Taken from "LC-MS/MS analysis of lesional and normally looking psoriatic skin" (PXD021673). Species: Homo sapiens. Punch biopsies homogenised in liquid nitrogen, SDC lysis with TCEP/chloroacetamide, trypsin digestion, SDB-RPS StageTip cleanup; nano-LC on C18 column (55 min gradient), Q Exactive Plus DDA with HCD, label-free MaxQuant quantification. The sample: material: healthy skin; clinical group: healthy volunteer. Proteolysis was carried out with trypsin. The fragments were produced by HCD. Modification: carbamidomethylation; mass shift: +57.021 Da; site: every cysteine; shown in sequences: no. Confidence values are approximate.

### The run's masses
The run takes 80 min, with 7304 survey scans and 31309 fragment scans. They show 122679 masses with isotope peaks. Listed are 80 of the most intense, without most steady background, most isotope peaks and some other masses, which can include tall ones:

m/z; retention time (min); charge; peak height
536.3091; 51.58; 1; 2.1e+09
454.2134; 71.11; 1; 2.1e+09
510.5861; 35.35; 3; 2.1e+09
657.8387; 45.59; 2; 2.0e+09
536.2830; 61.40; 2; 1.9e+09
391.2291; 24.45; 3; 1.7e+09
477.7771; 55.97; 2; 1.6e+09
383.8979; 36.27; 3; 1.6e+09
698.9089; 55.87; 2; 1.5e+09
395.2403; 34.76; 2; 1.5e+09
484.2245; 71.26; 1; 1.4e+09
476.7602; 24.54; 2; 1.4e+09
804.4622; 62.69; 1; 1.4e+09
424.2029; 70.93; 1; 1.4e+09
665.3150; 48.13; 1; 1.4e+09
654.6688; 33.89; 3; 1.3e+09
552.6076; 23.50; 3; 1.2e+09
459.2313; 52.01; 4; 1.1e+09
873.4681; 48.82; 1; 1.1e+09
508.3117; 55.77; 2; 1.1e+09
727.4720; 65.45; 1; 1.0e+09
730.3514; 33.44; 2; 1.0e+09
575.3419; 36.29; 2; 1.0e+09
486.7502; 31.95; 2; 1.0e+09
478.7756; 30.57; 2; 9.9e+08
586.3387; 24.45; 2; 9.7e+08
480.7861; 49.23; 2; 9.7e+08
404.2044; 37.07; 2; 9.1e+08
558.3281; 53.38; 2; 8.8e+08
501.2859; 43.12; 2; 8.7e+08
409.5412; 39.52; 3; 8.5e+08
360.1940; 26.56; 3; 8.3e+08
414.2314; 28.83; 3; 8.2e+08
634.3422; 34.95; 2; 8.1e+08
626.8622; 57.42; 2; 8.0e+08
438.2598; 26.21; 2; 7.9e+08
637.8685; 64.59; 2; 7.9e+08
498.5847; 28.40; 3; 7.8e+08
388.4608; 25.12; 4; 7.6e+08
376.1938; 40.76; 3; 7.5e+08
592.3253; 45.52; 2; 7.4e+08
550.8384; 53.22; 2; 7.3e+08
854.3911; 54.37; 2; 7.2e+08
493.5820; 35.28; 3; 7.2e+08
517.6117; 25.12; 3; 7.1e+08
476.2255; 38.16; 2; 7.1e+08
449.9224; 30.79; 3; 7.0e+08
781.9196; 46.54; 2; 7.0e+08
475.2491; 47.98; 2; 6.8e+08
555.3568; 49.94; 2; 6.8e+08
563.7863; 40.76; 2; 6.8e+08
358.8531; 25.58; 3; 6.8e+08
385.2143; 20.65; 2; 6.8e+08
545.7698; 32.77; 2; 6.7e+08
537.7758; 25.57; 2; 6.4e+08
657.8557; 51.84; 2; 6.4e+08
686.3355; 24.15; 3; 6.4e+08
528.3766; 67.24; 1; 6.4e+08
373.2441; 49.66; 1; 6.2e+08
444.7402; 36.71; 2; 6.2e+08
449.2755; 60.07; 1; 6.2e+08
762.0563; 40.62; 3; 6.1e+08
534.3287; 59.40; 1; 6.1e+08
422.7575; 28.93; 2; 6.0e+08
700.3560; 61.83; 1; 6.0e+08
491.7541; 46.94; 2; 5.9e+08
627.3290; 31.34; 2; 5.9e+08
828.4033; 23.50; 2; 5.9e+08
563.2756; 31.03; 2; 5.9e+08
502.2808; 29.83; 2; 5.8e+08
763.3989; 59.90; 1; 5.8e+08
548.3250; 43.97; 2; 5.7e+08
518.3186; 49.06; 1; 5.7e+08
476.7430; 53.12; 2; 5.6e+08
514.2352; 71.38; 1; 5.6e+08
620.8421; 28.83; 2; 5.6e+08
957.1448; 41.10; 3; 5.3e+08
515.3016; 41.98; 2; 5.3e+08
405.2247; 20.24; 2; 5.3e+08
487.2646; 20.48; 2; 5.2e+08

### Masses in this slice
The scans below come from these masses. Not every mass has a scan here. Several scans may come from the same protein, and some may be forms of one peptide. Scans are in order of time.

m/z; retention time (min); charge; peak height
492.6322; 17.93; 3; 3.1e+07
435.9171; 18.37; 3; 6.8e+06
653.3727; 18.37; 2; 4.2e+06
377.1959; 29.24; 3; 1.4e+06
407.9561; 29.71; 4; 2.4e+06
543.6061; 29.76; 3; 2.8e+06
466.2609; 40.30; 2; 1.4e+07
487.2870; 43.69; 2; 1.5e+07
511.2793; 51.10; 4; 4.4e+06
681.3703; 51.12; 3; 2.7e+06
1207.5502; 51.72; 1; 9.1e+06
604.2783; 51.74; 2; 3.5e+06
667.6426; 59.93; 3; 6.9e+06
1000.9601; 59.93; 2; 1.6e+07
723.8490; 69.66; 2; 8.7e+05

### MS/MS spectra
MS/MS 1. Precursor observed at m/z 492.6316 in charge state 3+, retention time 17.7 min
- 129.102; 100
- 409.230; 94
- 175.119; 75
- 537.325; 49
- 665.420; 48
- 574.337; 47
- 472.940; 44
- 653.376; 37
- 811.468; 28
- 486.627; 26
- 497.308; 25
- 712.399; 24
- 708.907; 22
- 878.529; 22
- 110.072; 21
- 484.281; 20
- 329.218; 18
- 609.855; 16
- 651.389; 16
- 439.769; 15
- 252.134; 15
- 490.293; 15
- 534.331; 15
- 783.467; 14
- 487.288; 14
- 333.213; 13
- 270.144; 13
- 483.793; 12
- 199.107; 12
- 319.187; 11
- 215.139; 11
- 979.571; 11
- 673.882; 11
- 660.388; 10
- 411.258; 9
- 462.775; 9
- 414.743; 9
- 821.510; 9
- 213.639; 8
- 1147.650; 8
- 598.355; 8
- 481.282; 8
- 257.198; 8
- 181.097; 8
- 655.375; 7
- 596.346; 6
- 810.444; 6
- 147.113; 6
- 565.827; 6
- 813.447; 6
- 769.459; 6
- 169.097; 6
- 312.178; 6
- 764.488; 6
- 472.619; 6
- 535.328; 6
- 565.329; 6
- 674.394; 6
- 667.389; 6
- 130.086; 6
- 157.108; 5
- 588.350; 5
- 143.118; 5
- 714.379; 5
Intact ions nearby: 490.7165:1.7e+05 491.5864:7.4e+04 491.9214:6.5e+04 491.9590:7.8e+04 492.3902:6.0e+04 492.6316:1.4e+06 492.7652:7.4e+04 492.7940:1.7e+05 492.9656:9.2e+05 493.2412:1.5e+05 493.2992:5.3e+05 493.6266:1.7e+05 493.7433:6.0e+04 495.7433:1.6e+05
Peptide candidates: {"K[Trimethyl]SAPATGGVKKPHR": "fair, 65%"}
From: Histone H3.1 (H3C1, P68431) (or a close relative), if the peptide is right
Fragment assignments: [(409.230, "y(3)"), (175.119, "y(1)"), (537.325, "y(4)"), (665.420, "y(5)"), (574.337, "y(11)++"), (653.376, "y(13)++"), (811.468, "b(9)"), (486.627, "p-H2O+++"), (497.308, "b(5)"), (712.399, "b(8)"), (878.529, "y(8)"), (110.072, "H immonium"), (329.218, "b(3)"), (609.855, "y(12)++"), (651.389, "b(13)++"), (439.769, "y(8)++"), (252.134, "int. PAT-H2O"), (490.293, "y(9)++"), (534.331, "b(11)++"), (783.467, "a(9)"), (333.213, "y(5)++"), (270.144, "int. PAT"), (319.187, "b(7)-H2O++"), (979.571, "y(9)"), (411.258, "y(7)++"), (821.510, "y(7)"), (213.639, "b(4)++"), (598.355, "b(6)"), (257.198, "int. KK"), (655.375, "b(7)"), (565.827, "y(11)-NH3++"), (169.097, "int. AP"), (312.178, "y(2)"), (764.488, "y(6)"), (565.329, "y(11)-H2O++"), (157.108, "y(1)-H2O")]

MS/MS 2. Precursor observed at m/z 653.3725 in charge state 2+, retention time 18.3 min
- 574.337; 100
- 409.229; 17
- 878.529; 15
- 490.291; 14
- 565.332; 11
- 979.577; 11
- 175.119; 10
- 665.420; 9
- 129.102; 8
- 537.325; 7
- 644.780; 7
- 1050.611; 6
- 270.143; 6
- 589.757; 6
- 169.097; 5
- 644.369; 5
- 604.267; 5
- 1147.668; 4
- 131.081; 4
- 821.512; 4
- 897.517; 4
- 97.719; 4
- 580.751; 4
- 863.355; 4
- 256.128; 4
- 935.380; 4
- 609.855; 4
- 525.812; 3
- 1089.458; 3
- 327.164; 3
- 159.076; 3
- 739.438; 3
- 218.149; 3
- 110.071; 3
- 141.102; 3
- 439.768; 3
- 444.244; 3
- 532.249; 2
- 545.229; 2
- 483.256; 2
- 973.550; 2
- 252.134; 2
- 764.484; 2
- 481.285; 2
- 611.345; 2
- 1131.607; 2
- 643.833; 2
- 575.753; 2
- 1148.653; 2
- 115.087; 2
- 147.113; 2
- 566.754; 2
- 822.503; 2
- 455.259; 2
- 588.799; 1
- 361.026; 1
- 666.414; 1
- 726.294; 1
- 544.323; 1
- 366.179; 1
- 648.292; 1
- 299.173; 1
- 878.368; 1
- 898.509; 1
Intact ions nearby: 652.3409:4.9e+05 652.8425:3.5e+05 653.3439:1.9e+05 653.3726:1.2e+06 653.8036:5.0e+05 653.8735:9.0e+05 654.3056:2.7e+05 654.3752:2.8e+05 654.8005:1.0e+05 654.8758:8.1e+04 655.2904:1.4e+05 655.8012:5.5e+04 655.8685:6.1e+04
Peptide candidates: {"SAPATGGVKKPHR": "firm, 99%"}
From: Histone H3.1 (H3C1, P68431) (or a close relative)
Fragment assignments: [(574.337, "y(11)++"), (409.229, "y(3)"), (878.529, "y(8)"), (490.291, "y(9)++"), (565.332, "y(11)-H2O++"), (979.577, "y(9)"), (175.119, "y(1)"), (665.420, "y(5)"), (537.325, "y(4)"), (1050.611, "y(10)"), (270.143, "int. PAT"), (169.097, "int. AP"), (644.369, "p-H2O++"), (1147.668, "y(11)"), (131.081, "a(2)"), (821.512, "y(7)"), (897.517, "b(10)"), (256.128, "b(3)"), (609.855, "y(12)++"), (525.812, "y(10)++"), (327.164, "b(4)"), (159.076, "b(2)"), (110.071, "H immonium"), (141.102, "int. AP-CO"), (439.768, "y(8)++"), (483.256, "int. PATGGV"), (252.134, "int. PAT-H2O"), (764.484, "y(6)"), (481.285, "y(9)-H2O++"), (299.173, "a(4)")]

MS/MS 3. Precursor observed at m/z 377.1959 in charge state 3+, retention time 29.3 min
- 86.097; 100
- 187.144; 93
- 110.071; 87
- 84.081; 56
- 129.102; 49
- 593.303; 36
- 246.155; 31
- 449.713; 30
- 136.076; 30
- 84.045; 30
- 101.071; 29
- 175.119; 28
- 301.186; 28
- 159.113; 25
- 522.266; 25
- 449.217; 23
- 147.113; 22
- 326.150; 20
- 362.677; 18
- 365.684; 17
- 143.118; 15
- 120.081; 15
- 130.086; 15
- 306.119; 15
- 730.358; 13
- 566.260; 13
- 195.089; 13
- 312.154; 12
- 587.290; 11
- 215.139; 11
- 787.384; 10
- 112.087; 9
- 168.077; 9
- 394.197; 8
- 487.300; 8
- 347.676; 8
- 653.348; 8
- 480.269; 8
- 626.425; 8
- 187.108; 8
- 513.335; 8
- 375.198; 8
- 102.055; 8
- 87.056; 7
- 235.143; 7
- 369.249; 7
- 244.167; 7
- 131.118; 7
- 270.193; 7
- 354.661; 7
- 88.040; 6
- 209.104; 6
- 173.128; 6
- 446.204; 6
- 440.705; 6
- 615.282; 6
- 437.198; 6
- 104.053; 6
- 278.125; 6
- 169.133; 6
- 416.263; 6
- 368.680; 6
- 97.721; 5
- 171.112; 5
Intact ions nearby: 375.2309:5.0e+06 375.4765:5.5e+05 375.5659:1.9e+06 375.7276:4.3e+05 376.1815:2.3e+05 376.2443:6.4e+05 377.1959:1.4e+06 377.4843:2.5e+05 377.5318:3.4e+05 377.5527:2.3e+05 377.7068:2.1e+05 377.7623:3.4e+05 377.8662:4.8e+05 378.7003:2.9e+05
Peptide candidates: {"TLQGHAFEAR": "firm, 99%"}
From: Methylcrotonoyl-CoA carboxylase subunit alpha, mitochondrial (MCCC1, Q96RQ3)
Fragment assignments: [(86.097, "L/I immonium"), (187.144, "a(2)"), (110.071, "H immonium"), (593.303, "y(5)"), (246.155, "y(2)"), (449.713, "y(8)-NH3++"), (84.045, "E-H2O immonium"), (101.071, "Q immonium"), (175.119, "y(1)"), (522.266, "y(4)"), (449.217, "y(8)-H2O++"), (365.684, "y(6)++"), (120.081, "F immonium"), (730.358, "y(6)"), (195.089, "int. GH"), (215.139, "b(2)"), (787.384, "y(7)"), (112.087, "R-NH3 immonium"), (394.197, "y(7)++"), (375.198, "y(3)"), (102.055, "E immonium"), (209.104, "int. HA")]

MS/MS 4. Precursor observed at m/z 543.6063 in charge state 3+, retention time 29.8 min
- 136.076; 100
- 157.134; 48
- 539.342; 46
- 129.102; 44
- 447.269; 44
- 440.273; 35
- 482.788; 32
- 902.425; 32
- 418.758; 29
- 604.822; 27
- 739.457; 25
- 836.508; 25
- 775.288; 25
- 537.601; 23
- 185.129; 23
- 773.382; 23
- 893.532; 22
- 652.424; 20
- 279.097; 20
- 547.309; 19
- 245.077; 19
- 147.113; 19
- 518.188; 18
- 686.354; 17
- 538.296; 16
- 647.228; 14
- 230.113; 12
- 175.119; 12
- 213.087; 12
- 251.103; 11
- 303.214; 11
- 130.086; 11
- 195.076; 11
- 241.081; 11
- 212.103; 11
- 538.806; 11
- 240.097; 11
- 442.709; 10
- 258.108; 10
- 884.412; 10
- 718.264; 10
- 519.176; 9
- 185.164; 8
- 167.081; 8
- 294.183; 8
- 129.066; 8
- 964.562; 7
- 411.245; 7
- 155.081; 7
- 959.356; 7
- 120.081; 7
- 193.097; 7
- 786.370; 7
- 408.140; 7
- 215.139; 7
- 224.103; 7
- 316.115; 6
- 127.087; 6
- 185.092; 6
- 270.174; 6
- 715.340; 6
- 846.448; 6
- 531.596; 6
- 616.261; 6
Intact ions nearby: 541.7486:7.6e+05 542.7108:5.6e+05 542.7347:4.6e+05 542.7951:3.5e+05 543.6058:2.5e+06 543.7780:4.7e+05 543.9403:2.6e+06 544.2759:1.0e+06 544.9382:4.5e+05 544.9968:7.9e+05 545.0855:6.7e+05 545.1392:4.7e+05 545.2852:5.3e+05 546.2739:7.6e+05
Peptide candidates: {"QEYDEAGPSIVHRK": "firm, 99%"}
From: Actin, alpha cardiac muscle 1 (ACTC1, P68032) (or a close relative)
Fragment assignments: [(136.076, "Y immonium"), (539.342, "y(4)"), (129.102, "y(1)-H2O"), (447.269, "y(8)++"), (440.273, "y(3)"), (482.788, "y(9)++"), (418.758, "y(7)++"), (604.822, "y(11)++"), (739.457, "y(6)"), (836.508, "y(7)"), (775.288, "b(7)-H2O"), (537.601, "p-H2O+++"), (893.532, "y(8)"), (652.424, "y(5)"), (279.097, "int. YD"), (547.309, "y(10)++"), (245.077, "int. DE"), (147.113, "y(1)"), (518.188, "b(4)-H2O"), (686.354, "y(12)++"), (647.228, "b(5)-H2O"), (230.113, "a(2)"), (251.103, "int. YD-CO"), (303.214, "y(2)"), (130.086, "y(1)-NH3"), (241.081, "b(2)-NH3"), (240.097, "b(2)-H2O"), (258.108, "b(2)"), (718.264, "b(6)-H2O"), (519.176, "b(4)-NH3"), (167.081, "int. PS-H2O"), (129.066, "int. AG"), (964.562, "y(9)"), (155.081, "int. GP"), (408.140, "int. EYD"), (316.115, "int. DEA"), (127.087, "int. GP-CO"), (185.092, "int. PS"), (270.174, "y(4)++")]

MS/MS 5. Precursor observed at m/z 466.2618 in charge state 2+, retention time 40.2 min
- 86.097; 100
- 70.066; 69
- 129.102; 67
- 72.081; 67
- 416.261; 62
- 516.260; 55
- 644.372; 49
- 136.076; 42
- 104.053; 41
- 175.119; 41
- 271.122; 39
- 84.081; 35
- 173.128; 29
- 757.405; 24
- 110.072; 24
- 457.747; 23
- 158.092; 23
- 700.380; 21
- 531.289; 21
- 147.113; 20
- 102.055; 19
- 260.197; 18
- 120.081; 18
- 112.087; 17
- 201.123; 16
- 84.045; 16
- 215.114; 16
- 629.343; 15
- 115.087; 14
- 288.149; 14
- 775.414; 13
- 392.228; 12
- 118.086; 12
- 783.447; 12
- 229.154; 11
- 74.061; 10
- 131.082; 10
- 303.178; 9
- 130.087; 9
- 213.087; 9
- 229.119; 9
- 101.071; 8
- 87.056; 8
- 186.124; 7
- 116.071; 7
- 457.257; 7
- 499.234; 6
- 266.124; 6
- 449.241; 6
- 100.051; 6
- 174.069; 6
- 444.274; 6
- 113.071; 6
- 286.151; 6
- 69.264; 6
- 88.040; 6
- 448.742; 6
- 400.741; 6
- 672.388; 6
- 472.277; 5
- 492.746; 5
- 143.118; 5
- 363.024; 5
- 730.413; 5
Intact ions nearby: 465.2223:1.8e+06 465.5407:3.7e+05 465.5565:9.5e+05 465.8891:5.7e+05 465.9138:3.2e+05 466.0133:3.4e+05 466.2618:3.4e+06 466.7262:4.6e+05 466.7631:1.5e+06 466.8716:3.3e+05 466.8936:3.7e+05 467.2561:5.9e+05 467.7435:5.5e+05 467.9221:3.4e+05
Peptide candidates: {"MRLDLAGR": "good, 85%", "MRIDIAGR": "speculative, 15%"}
From: Actin, alpha cardiac muscle 1 (ACTC1, P68032) (or a close relative)
Fragment assignments (best match): [(86.097, "L/I immonium"), (416.261, "y(4)"), (516.260, "b(4)"), (644.372, "y(6)"), (104.053, "M immonium"), (175.119, "y(1)"), (271.122, "b(2)-NH3"), (757.405, "b(7)"), (457.747, "p-NH3++"), (158.092, "y(1)-NH3"), (700.380, "b(6)"), (531.289, "y(5)"), (112.087, "R-NH3 immonium"), (201.123, "int. LD-CO"), (215.114, "y(2)-NH3"), (629.343, "b(5)"), (288.149, "b(2)"), (392.228, "y(7)-NH3++"), (783.447, "y(7)-NH3"), (303.178, "y(3)"), (229.119, "int. LD"), (457.257, "p-H2O++"), (499.234, "b(4)-NH3"), (286.151, "y(3)-NH3"), (88.040, "D immonium"), (400.741, "y(7)++"), (672.388, "a(6)")]

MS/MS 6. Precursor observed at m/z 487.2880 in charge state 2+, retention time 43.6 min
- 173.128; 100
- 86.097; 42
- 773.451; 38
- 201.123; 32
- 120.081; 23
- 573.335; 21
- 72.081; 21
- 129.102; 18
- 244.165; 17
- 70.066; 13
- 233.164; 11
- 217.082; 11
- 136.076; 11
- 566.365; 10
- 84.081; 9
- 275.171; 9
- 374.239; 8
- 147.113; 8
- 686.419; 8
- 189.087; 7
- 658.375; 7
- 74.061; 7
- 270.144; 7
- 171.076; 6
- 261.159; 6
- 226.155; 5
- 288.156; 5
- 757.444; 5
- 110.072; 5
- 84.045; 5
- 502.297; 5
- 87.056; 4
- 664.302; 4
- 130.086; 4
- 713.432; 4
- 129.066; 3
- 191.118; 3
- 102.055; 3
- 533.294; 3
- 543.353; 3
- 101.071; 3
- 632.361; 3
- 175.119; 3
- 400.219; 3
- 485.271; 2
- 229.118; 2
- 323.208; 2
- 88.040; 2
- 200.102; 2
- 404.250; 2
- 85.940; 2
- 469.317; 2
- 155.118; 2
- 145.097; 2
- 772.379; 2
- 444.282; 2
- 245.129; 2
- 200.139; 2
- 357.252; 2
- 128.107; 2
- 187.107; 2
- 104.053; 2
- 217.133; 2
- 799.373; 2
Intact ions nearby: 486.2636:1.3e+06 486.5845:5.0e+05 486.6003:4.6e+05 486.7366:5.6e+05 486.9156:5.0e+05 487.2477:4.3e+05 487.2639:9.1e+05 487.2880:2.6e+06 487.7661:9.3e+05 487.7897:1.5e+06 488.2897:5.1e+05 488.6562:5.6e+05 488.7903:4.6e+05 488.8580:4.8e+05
Peptide candidates: {"SLSLAQVGAK": "firm, 99%"}
From: Serpin B5 (SERPINB5, P36952)
Fragment assignments: [(173.128, "a(2)"), (86.097, "L/I immonium"), (773.451, "y(8)"), (201.123, "b(2)"), (573.335, "y(6)"), (72.081, "V immonium"), (129.102, "y(1)-H2O"), (84.081, "K-NH3 immonium"), (275.171, "y(3)"), (374.239, "y(4)"), (147.113, "y(1)"), (686.419, "y(7)"), (270.144, "b(3)-H2O"), (288.156, "b(3)"), (84.045, "Q-NH3 immonium"), (502.297, "y(5)"), (130.086, "y(1)-NH3"), (129.066, "int. GA"), (101.071, "Q immonium"), (400.219, "int. SLAQ"), (485.271, "y(5)-NH3"), (200.102, "int. AQ"), (200.139, "y(2)-H2O")]

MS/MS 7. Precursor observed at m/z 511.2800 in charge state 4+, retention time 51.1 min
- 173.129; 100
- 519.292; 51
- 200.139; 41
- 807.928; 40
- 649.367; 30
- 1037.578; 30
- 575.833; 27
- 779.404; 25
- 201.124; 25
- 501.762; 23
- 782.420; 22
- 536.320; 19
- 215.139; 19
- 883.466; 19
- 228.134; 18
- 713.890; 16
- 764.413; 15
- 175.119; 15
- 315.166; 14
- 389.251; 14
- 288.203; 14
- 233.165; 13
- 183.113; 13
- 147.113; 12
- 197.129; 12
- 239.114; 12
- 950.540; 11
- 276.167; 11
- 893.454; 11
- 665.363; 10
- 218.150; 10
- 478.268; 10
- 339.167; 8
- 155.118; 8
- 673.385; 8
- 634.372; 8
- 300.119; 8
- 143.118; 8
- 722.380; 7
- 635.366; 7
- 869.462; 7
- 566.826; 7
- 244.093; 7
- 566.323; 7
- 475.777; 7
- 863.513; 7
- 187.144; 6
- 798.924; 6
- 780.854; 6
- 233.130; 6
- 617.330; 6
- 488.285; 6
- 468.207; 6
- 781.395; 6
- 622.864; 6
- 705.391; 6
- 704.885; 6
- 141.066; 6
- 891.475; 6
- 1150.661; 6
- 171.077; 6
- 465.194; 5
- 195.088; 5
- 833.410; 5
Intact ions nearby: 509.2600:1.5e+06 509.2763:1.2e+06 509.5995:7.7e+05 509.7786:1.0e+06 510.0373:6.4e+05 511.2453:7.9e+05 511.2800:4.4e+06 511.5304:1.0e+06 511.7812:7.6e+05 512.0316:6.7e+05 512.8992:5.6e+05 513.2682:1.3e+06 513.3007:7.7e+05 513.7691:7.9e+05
Peptide candidates: {"SLNLSTEFISSTKRPYAK": "firm, 99%"}
From: Serpin B5 (SERPINB5, P36952)
Fragment assignments: [(173.129, "a(2)"), (519.292, "y(9)++"), (200.139, "y(2)-H2O"), (807.928, "y(14)++"), (649.367, "y(11)++"), (1037.578, "y(9)"), (575.833, "y(10)++"), (201.124, "b(2)"), (228.134, "int. LN"), (713.890, "y(12)++"), (764.413, "y(13)++"), (315.166, "b(3)"), (183.113, "b(2)-H2O"), (147.113, "y(1)"), (950.540, "y(8)"), (218.150, "y(2)"), (478.268, "y(4)"), (634.372, "y(5)"), (566.826, "y(10)-H2O++"), (475.777, "y(8)++"), (863.513, "y(7)"), (798.924, "y(14)-H2O++"), (705.391, "y(12)-H2O++ M+1"), (704.885, "y(12)-H2O++"), (1150.661, "y(10)")]

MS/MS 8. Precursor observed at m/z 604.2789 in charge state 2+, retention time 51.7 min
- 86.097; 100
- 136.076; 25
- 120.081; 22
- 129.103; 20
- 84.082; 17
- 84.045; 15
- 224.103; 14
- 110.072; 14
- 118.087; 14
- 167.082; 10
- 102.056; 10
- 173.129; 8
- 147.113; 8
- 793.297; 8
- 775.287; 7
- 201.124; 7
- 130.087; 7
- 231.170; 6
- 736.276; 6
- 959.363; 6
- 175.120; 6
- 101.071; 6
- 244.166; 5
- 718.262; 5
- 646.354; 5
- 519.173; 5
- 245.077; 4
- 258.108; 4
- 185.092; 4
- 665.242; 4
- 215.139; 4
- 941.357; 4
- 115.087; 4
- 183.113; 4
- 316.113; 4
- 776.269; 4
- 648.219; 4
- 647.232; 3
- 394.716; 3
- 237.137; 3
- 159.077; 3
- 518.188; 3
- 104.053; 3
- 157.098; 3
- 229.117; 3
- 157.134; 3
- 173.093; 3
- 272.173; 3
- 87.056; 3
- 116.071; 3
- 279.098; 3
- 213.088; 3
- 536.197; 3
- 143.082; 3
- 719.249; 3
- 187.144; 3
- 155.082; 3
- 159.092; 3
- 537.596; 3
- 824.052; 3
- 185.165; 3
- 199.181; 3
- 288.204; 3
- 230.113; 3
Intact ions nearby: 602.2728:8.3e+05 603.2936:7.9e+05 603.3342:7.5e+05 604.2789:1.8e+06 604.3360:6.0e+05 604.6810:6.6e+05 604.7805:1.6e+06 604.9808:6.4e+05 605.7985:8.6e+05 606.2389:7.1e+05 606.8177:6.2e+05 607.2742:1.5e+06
Compared with scan 4, this peptide measures about 421.25 Da lighter. Shared peaks include that scan's b(2). Moved by the same mass: scan 4's y(4) to 118.087 (y(1) here), y(5) to 231.170 (y(2) here).
Peptide candidates: {"QEYDEAGPSIV": "firm, 99%"}
From: Actin, alpha cardiac muscle 1 (ACTC1, P68032) (or a close relative)
Fragment assignments: [(86.097, "L/I immonium"), (136.076, "Y immonium"), (84.045, "E-H2O immonium"), (118.087, "y(1)"), (167.082, "int. PS-H2O"), (102.056, "E immonium"), (173.129, "int. SI-CO"), (793.297, "b(7)"), (775.287, "b(7)-H2O"), (201.124, "int. SI"), (231.170, "y(2)"), (736.276, "b(6)"), (959.363, "b(9)-H2O"), (101.071, "a(1)"), (718.262, "b(6)-H2O"), (519.173, "b(4)-NH3"), (245.077, "int. DE"), (258.108, "b(2)"), (185.092, "int. PS"), (665.242, "b(5)"), (183.113, "int. SI-H2O"), (316.113, "int. DEA"), (776.269, "b(7)-NH3"), (648.219, "b(5)-NH3"), (647.232, "b(5)-H2O"), (518.188, "b(4)-H2O"), (157.098, "int. PS-CO"), (279.098, "int. YD"), (536.197, "b(4)"), (719.249, "b(6)-NH3"), (155.082, "int. GP"), (230.113, "a(2)")]

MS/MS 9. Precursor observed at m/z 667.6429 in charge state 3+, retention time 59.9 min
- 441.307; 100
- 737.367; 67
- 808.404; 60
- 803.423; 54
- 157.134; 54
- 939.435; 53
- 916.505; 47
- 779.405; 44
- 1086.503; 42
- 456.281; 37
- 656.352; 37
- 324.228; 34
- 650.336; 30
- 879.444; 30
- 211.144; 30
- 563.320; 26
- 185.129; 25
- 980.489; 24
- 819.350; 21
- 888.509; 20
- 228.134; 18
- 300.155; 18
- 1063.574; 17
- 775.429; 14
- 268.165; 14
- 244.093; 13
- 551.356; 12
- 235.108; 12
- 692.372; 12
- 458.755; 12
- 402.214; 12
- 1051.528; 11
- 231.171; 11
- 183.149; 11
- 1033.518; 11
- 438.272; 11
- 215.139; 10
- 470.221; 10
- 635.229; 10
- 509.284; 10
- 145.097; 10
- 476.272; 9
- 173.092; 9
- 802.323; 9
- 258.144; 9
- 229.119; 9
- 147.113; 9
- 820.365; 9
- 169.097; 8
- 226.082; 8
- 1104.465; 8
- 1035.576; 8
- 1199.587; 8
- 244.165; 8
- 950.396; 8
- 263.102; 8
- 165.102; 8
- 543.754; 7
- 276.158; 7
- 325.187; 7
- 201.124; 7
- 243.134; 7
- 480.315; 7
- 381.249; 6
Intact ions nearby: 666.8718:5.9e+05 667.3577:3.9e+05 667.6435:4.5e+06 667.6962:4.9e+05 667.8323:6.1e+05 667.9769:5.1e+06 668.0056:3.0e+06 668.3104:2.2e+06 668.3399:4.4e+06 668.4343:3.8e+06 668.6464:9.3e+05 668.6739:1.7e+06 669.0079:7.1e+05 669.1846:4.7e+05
Peptide candidates: {"ALDFENEMATAASSSSLEK": "firm, 99%"}
From: Actin, alpha cardiac muscle 1 (ACTC1, P68032) (or a close relative)
Fragment assignments: [(737.367, "y(7)"), (808.404, "y(8)"), (157.134, "a(2)"), (650.336, "y(6)"), (879.444, "y(9)"), (185.129, "b(2)"), (980.489, "y(10)"), (819.350, "b(7)"), (300.155, "b(3)"), (1051.528, "y(11)"), (1033.518, "y(11)-H2O"), (476.272, "y(4)"), (802.323, "b(7)-NH3"), (258.144, "y(2)-H2O"), (147.113, "y(1)"), (1104.465, "b(10)-H2O"), (950.396, "b(8)"), (276.158, "y(2)")]

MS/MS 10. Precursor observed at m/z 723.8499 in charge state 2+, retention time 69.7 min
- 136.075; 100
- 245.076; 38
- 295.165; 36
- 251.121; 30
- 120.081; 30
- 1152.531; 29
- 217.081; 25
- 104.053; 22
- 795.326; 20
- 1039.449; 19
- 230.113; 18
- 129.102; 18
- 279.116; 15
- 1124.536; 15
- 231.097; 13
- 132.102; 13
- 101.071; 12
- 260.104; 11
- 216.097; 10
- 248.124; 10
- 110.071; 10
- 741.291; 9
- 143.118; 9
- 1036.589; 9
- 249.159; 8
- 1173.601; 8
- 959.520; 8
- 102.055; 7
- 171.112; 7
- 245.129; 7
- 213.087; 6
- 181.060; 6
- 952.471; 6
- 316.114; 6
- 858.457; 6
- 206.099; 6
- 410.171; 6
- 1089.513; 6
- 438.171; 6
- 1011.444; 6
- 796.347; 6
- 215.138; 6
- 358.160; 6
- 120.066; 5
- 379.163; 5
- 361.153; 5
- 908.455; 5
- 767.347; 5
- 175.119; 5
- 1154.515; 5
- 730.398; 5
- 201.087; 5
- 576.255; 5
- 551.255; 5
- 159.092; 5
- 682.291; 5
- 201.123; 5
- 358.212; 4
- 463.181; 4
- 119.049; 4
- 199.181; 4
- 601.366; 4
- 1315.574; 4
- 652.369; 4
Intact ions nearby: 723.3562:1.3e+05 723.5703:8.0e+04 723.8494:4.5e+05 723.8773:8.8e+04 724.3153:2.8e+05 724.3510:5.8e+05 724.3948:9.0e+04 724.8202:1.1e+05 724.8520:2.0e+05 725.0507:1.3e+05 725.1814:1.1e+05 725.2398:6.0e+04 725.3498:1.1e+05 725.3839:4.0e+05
Peptide candidates: {"DELNADHPFIYI": "firm, 99%"}
From: Serpin B5 (SERPINB5, P36952)
Fragment assignments: [(136.075, "Y immonium"), (245.076, "b(2)"), (295.165, "y(2)"), (120.081, "F immonium"), (1152.531, "b(10)"), (217.081, "a(2)"), (795.326, "b(7)"), (1039.449, "b(9)"), (1124.536, "a(10)"), (132.102, "y(1)"), (110.071, "H immonium"), (102.055, "E immonium"), (245.129, "int. PF"), (438.171, "int. NADH"), (358.160, "b(3)"), (358.212, "int. PFI"), (652.369, "y(5)")]

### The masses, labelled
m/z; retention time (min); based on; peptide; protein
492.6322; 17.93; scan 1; K[Trimethyl]SAPATGGVKKPHR (uncertain); H3C1 (or a close relative), if the peptide is right
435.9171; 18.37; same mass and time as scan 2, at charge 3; SAPATGGVKKPHR; H3C1 (or a close relative)
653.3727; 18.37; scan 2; SAPATGGVKKPHR; H3C1 (or a close relative)
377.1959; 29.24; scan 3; TLQGHAFEAR; MCCC1
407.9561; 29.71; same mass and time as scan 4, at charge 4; QEYDEAGPSIVHRK; ACTC1 (or a close relative)
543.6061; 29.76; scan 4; QEYDEAGPSIVHRK; ACTC1 (or a close relative)
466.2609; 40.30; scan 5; MRLDLAGR; ACTC1 (or a close relative)
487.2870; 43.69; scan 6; SLSLAQVGAK; SERPINB5
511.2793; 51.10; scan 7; SLNLSTEFISSTKRPYAK; SERPINB5
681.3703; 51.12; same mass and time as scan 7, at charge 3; SLNLSTEFISSTKRPYAK; SERPINB5
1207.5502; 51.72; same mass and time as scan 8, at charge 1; QEYDEAGPSIV; ACTC1 (or a close relative)
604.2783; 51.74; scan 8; QEYDEAGPSIV; ACTC1 (or a close relative)
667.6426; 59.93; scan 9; ALDFENEMATAASSSSLEK; ACTC1 (or a close relative)
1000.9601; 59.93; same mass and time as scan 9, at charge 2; ALDFENEMATAASSSSLEK; ACTC1 (or a close relative)
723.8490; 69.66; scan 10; DELNADHPFIYI; SERPINB5

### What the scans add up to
- Scans 4, 5, 8 and 9: 4 peptides of Actin, alpha cardiac muscle 1 (ACTC1, P68032). These scans cover residues 178-185, 222-240 and 362-375 of its 377 residues. Each could also come from a close relative.
- Scans 6, 7 and 10: 3 peptides of Serpin B5 (SERPINB5, P36952). These scans cover residues 38-47, 97-114 and 346-357 of its 375 residues.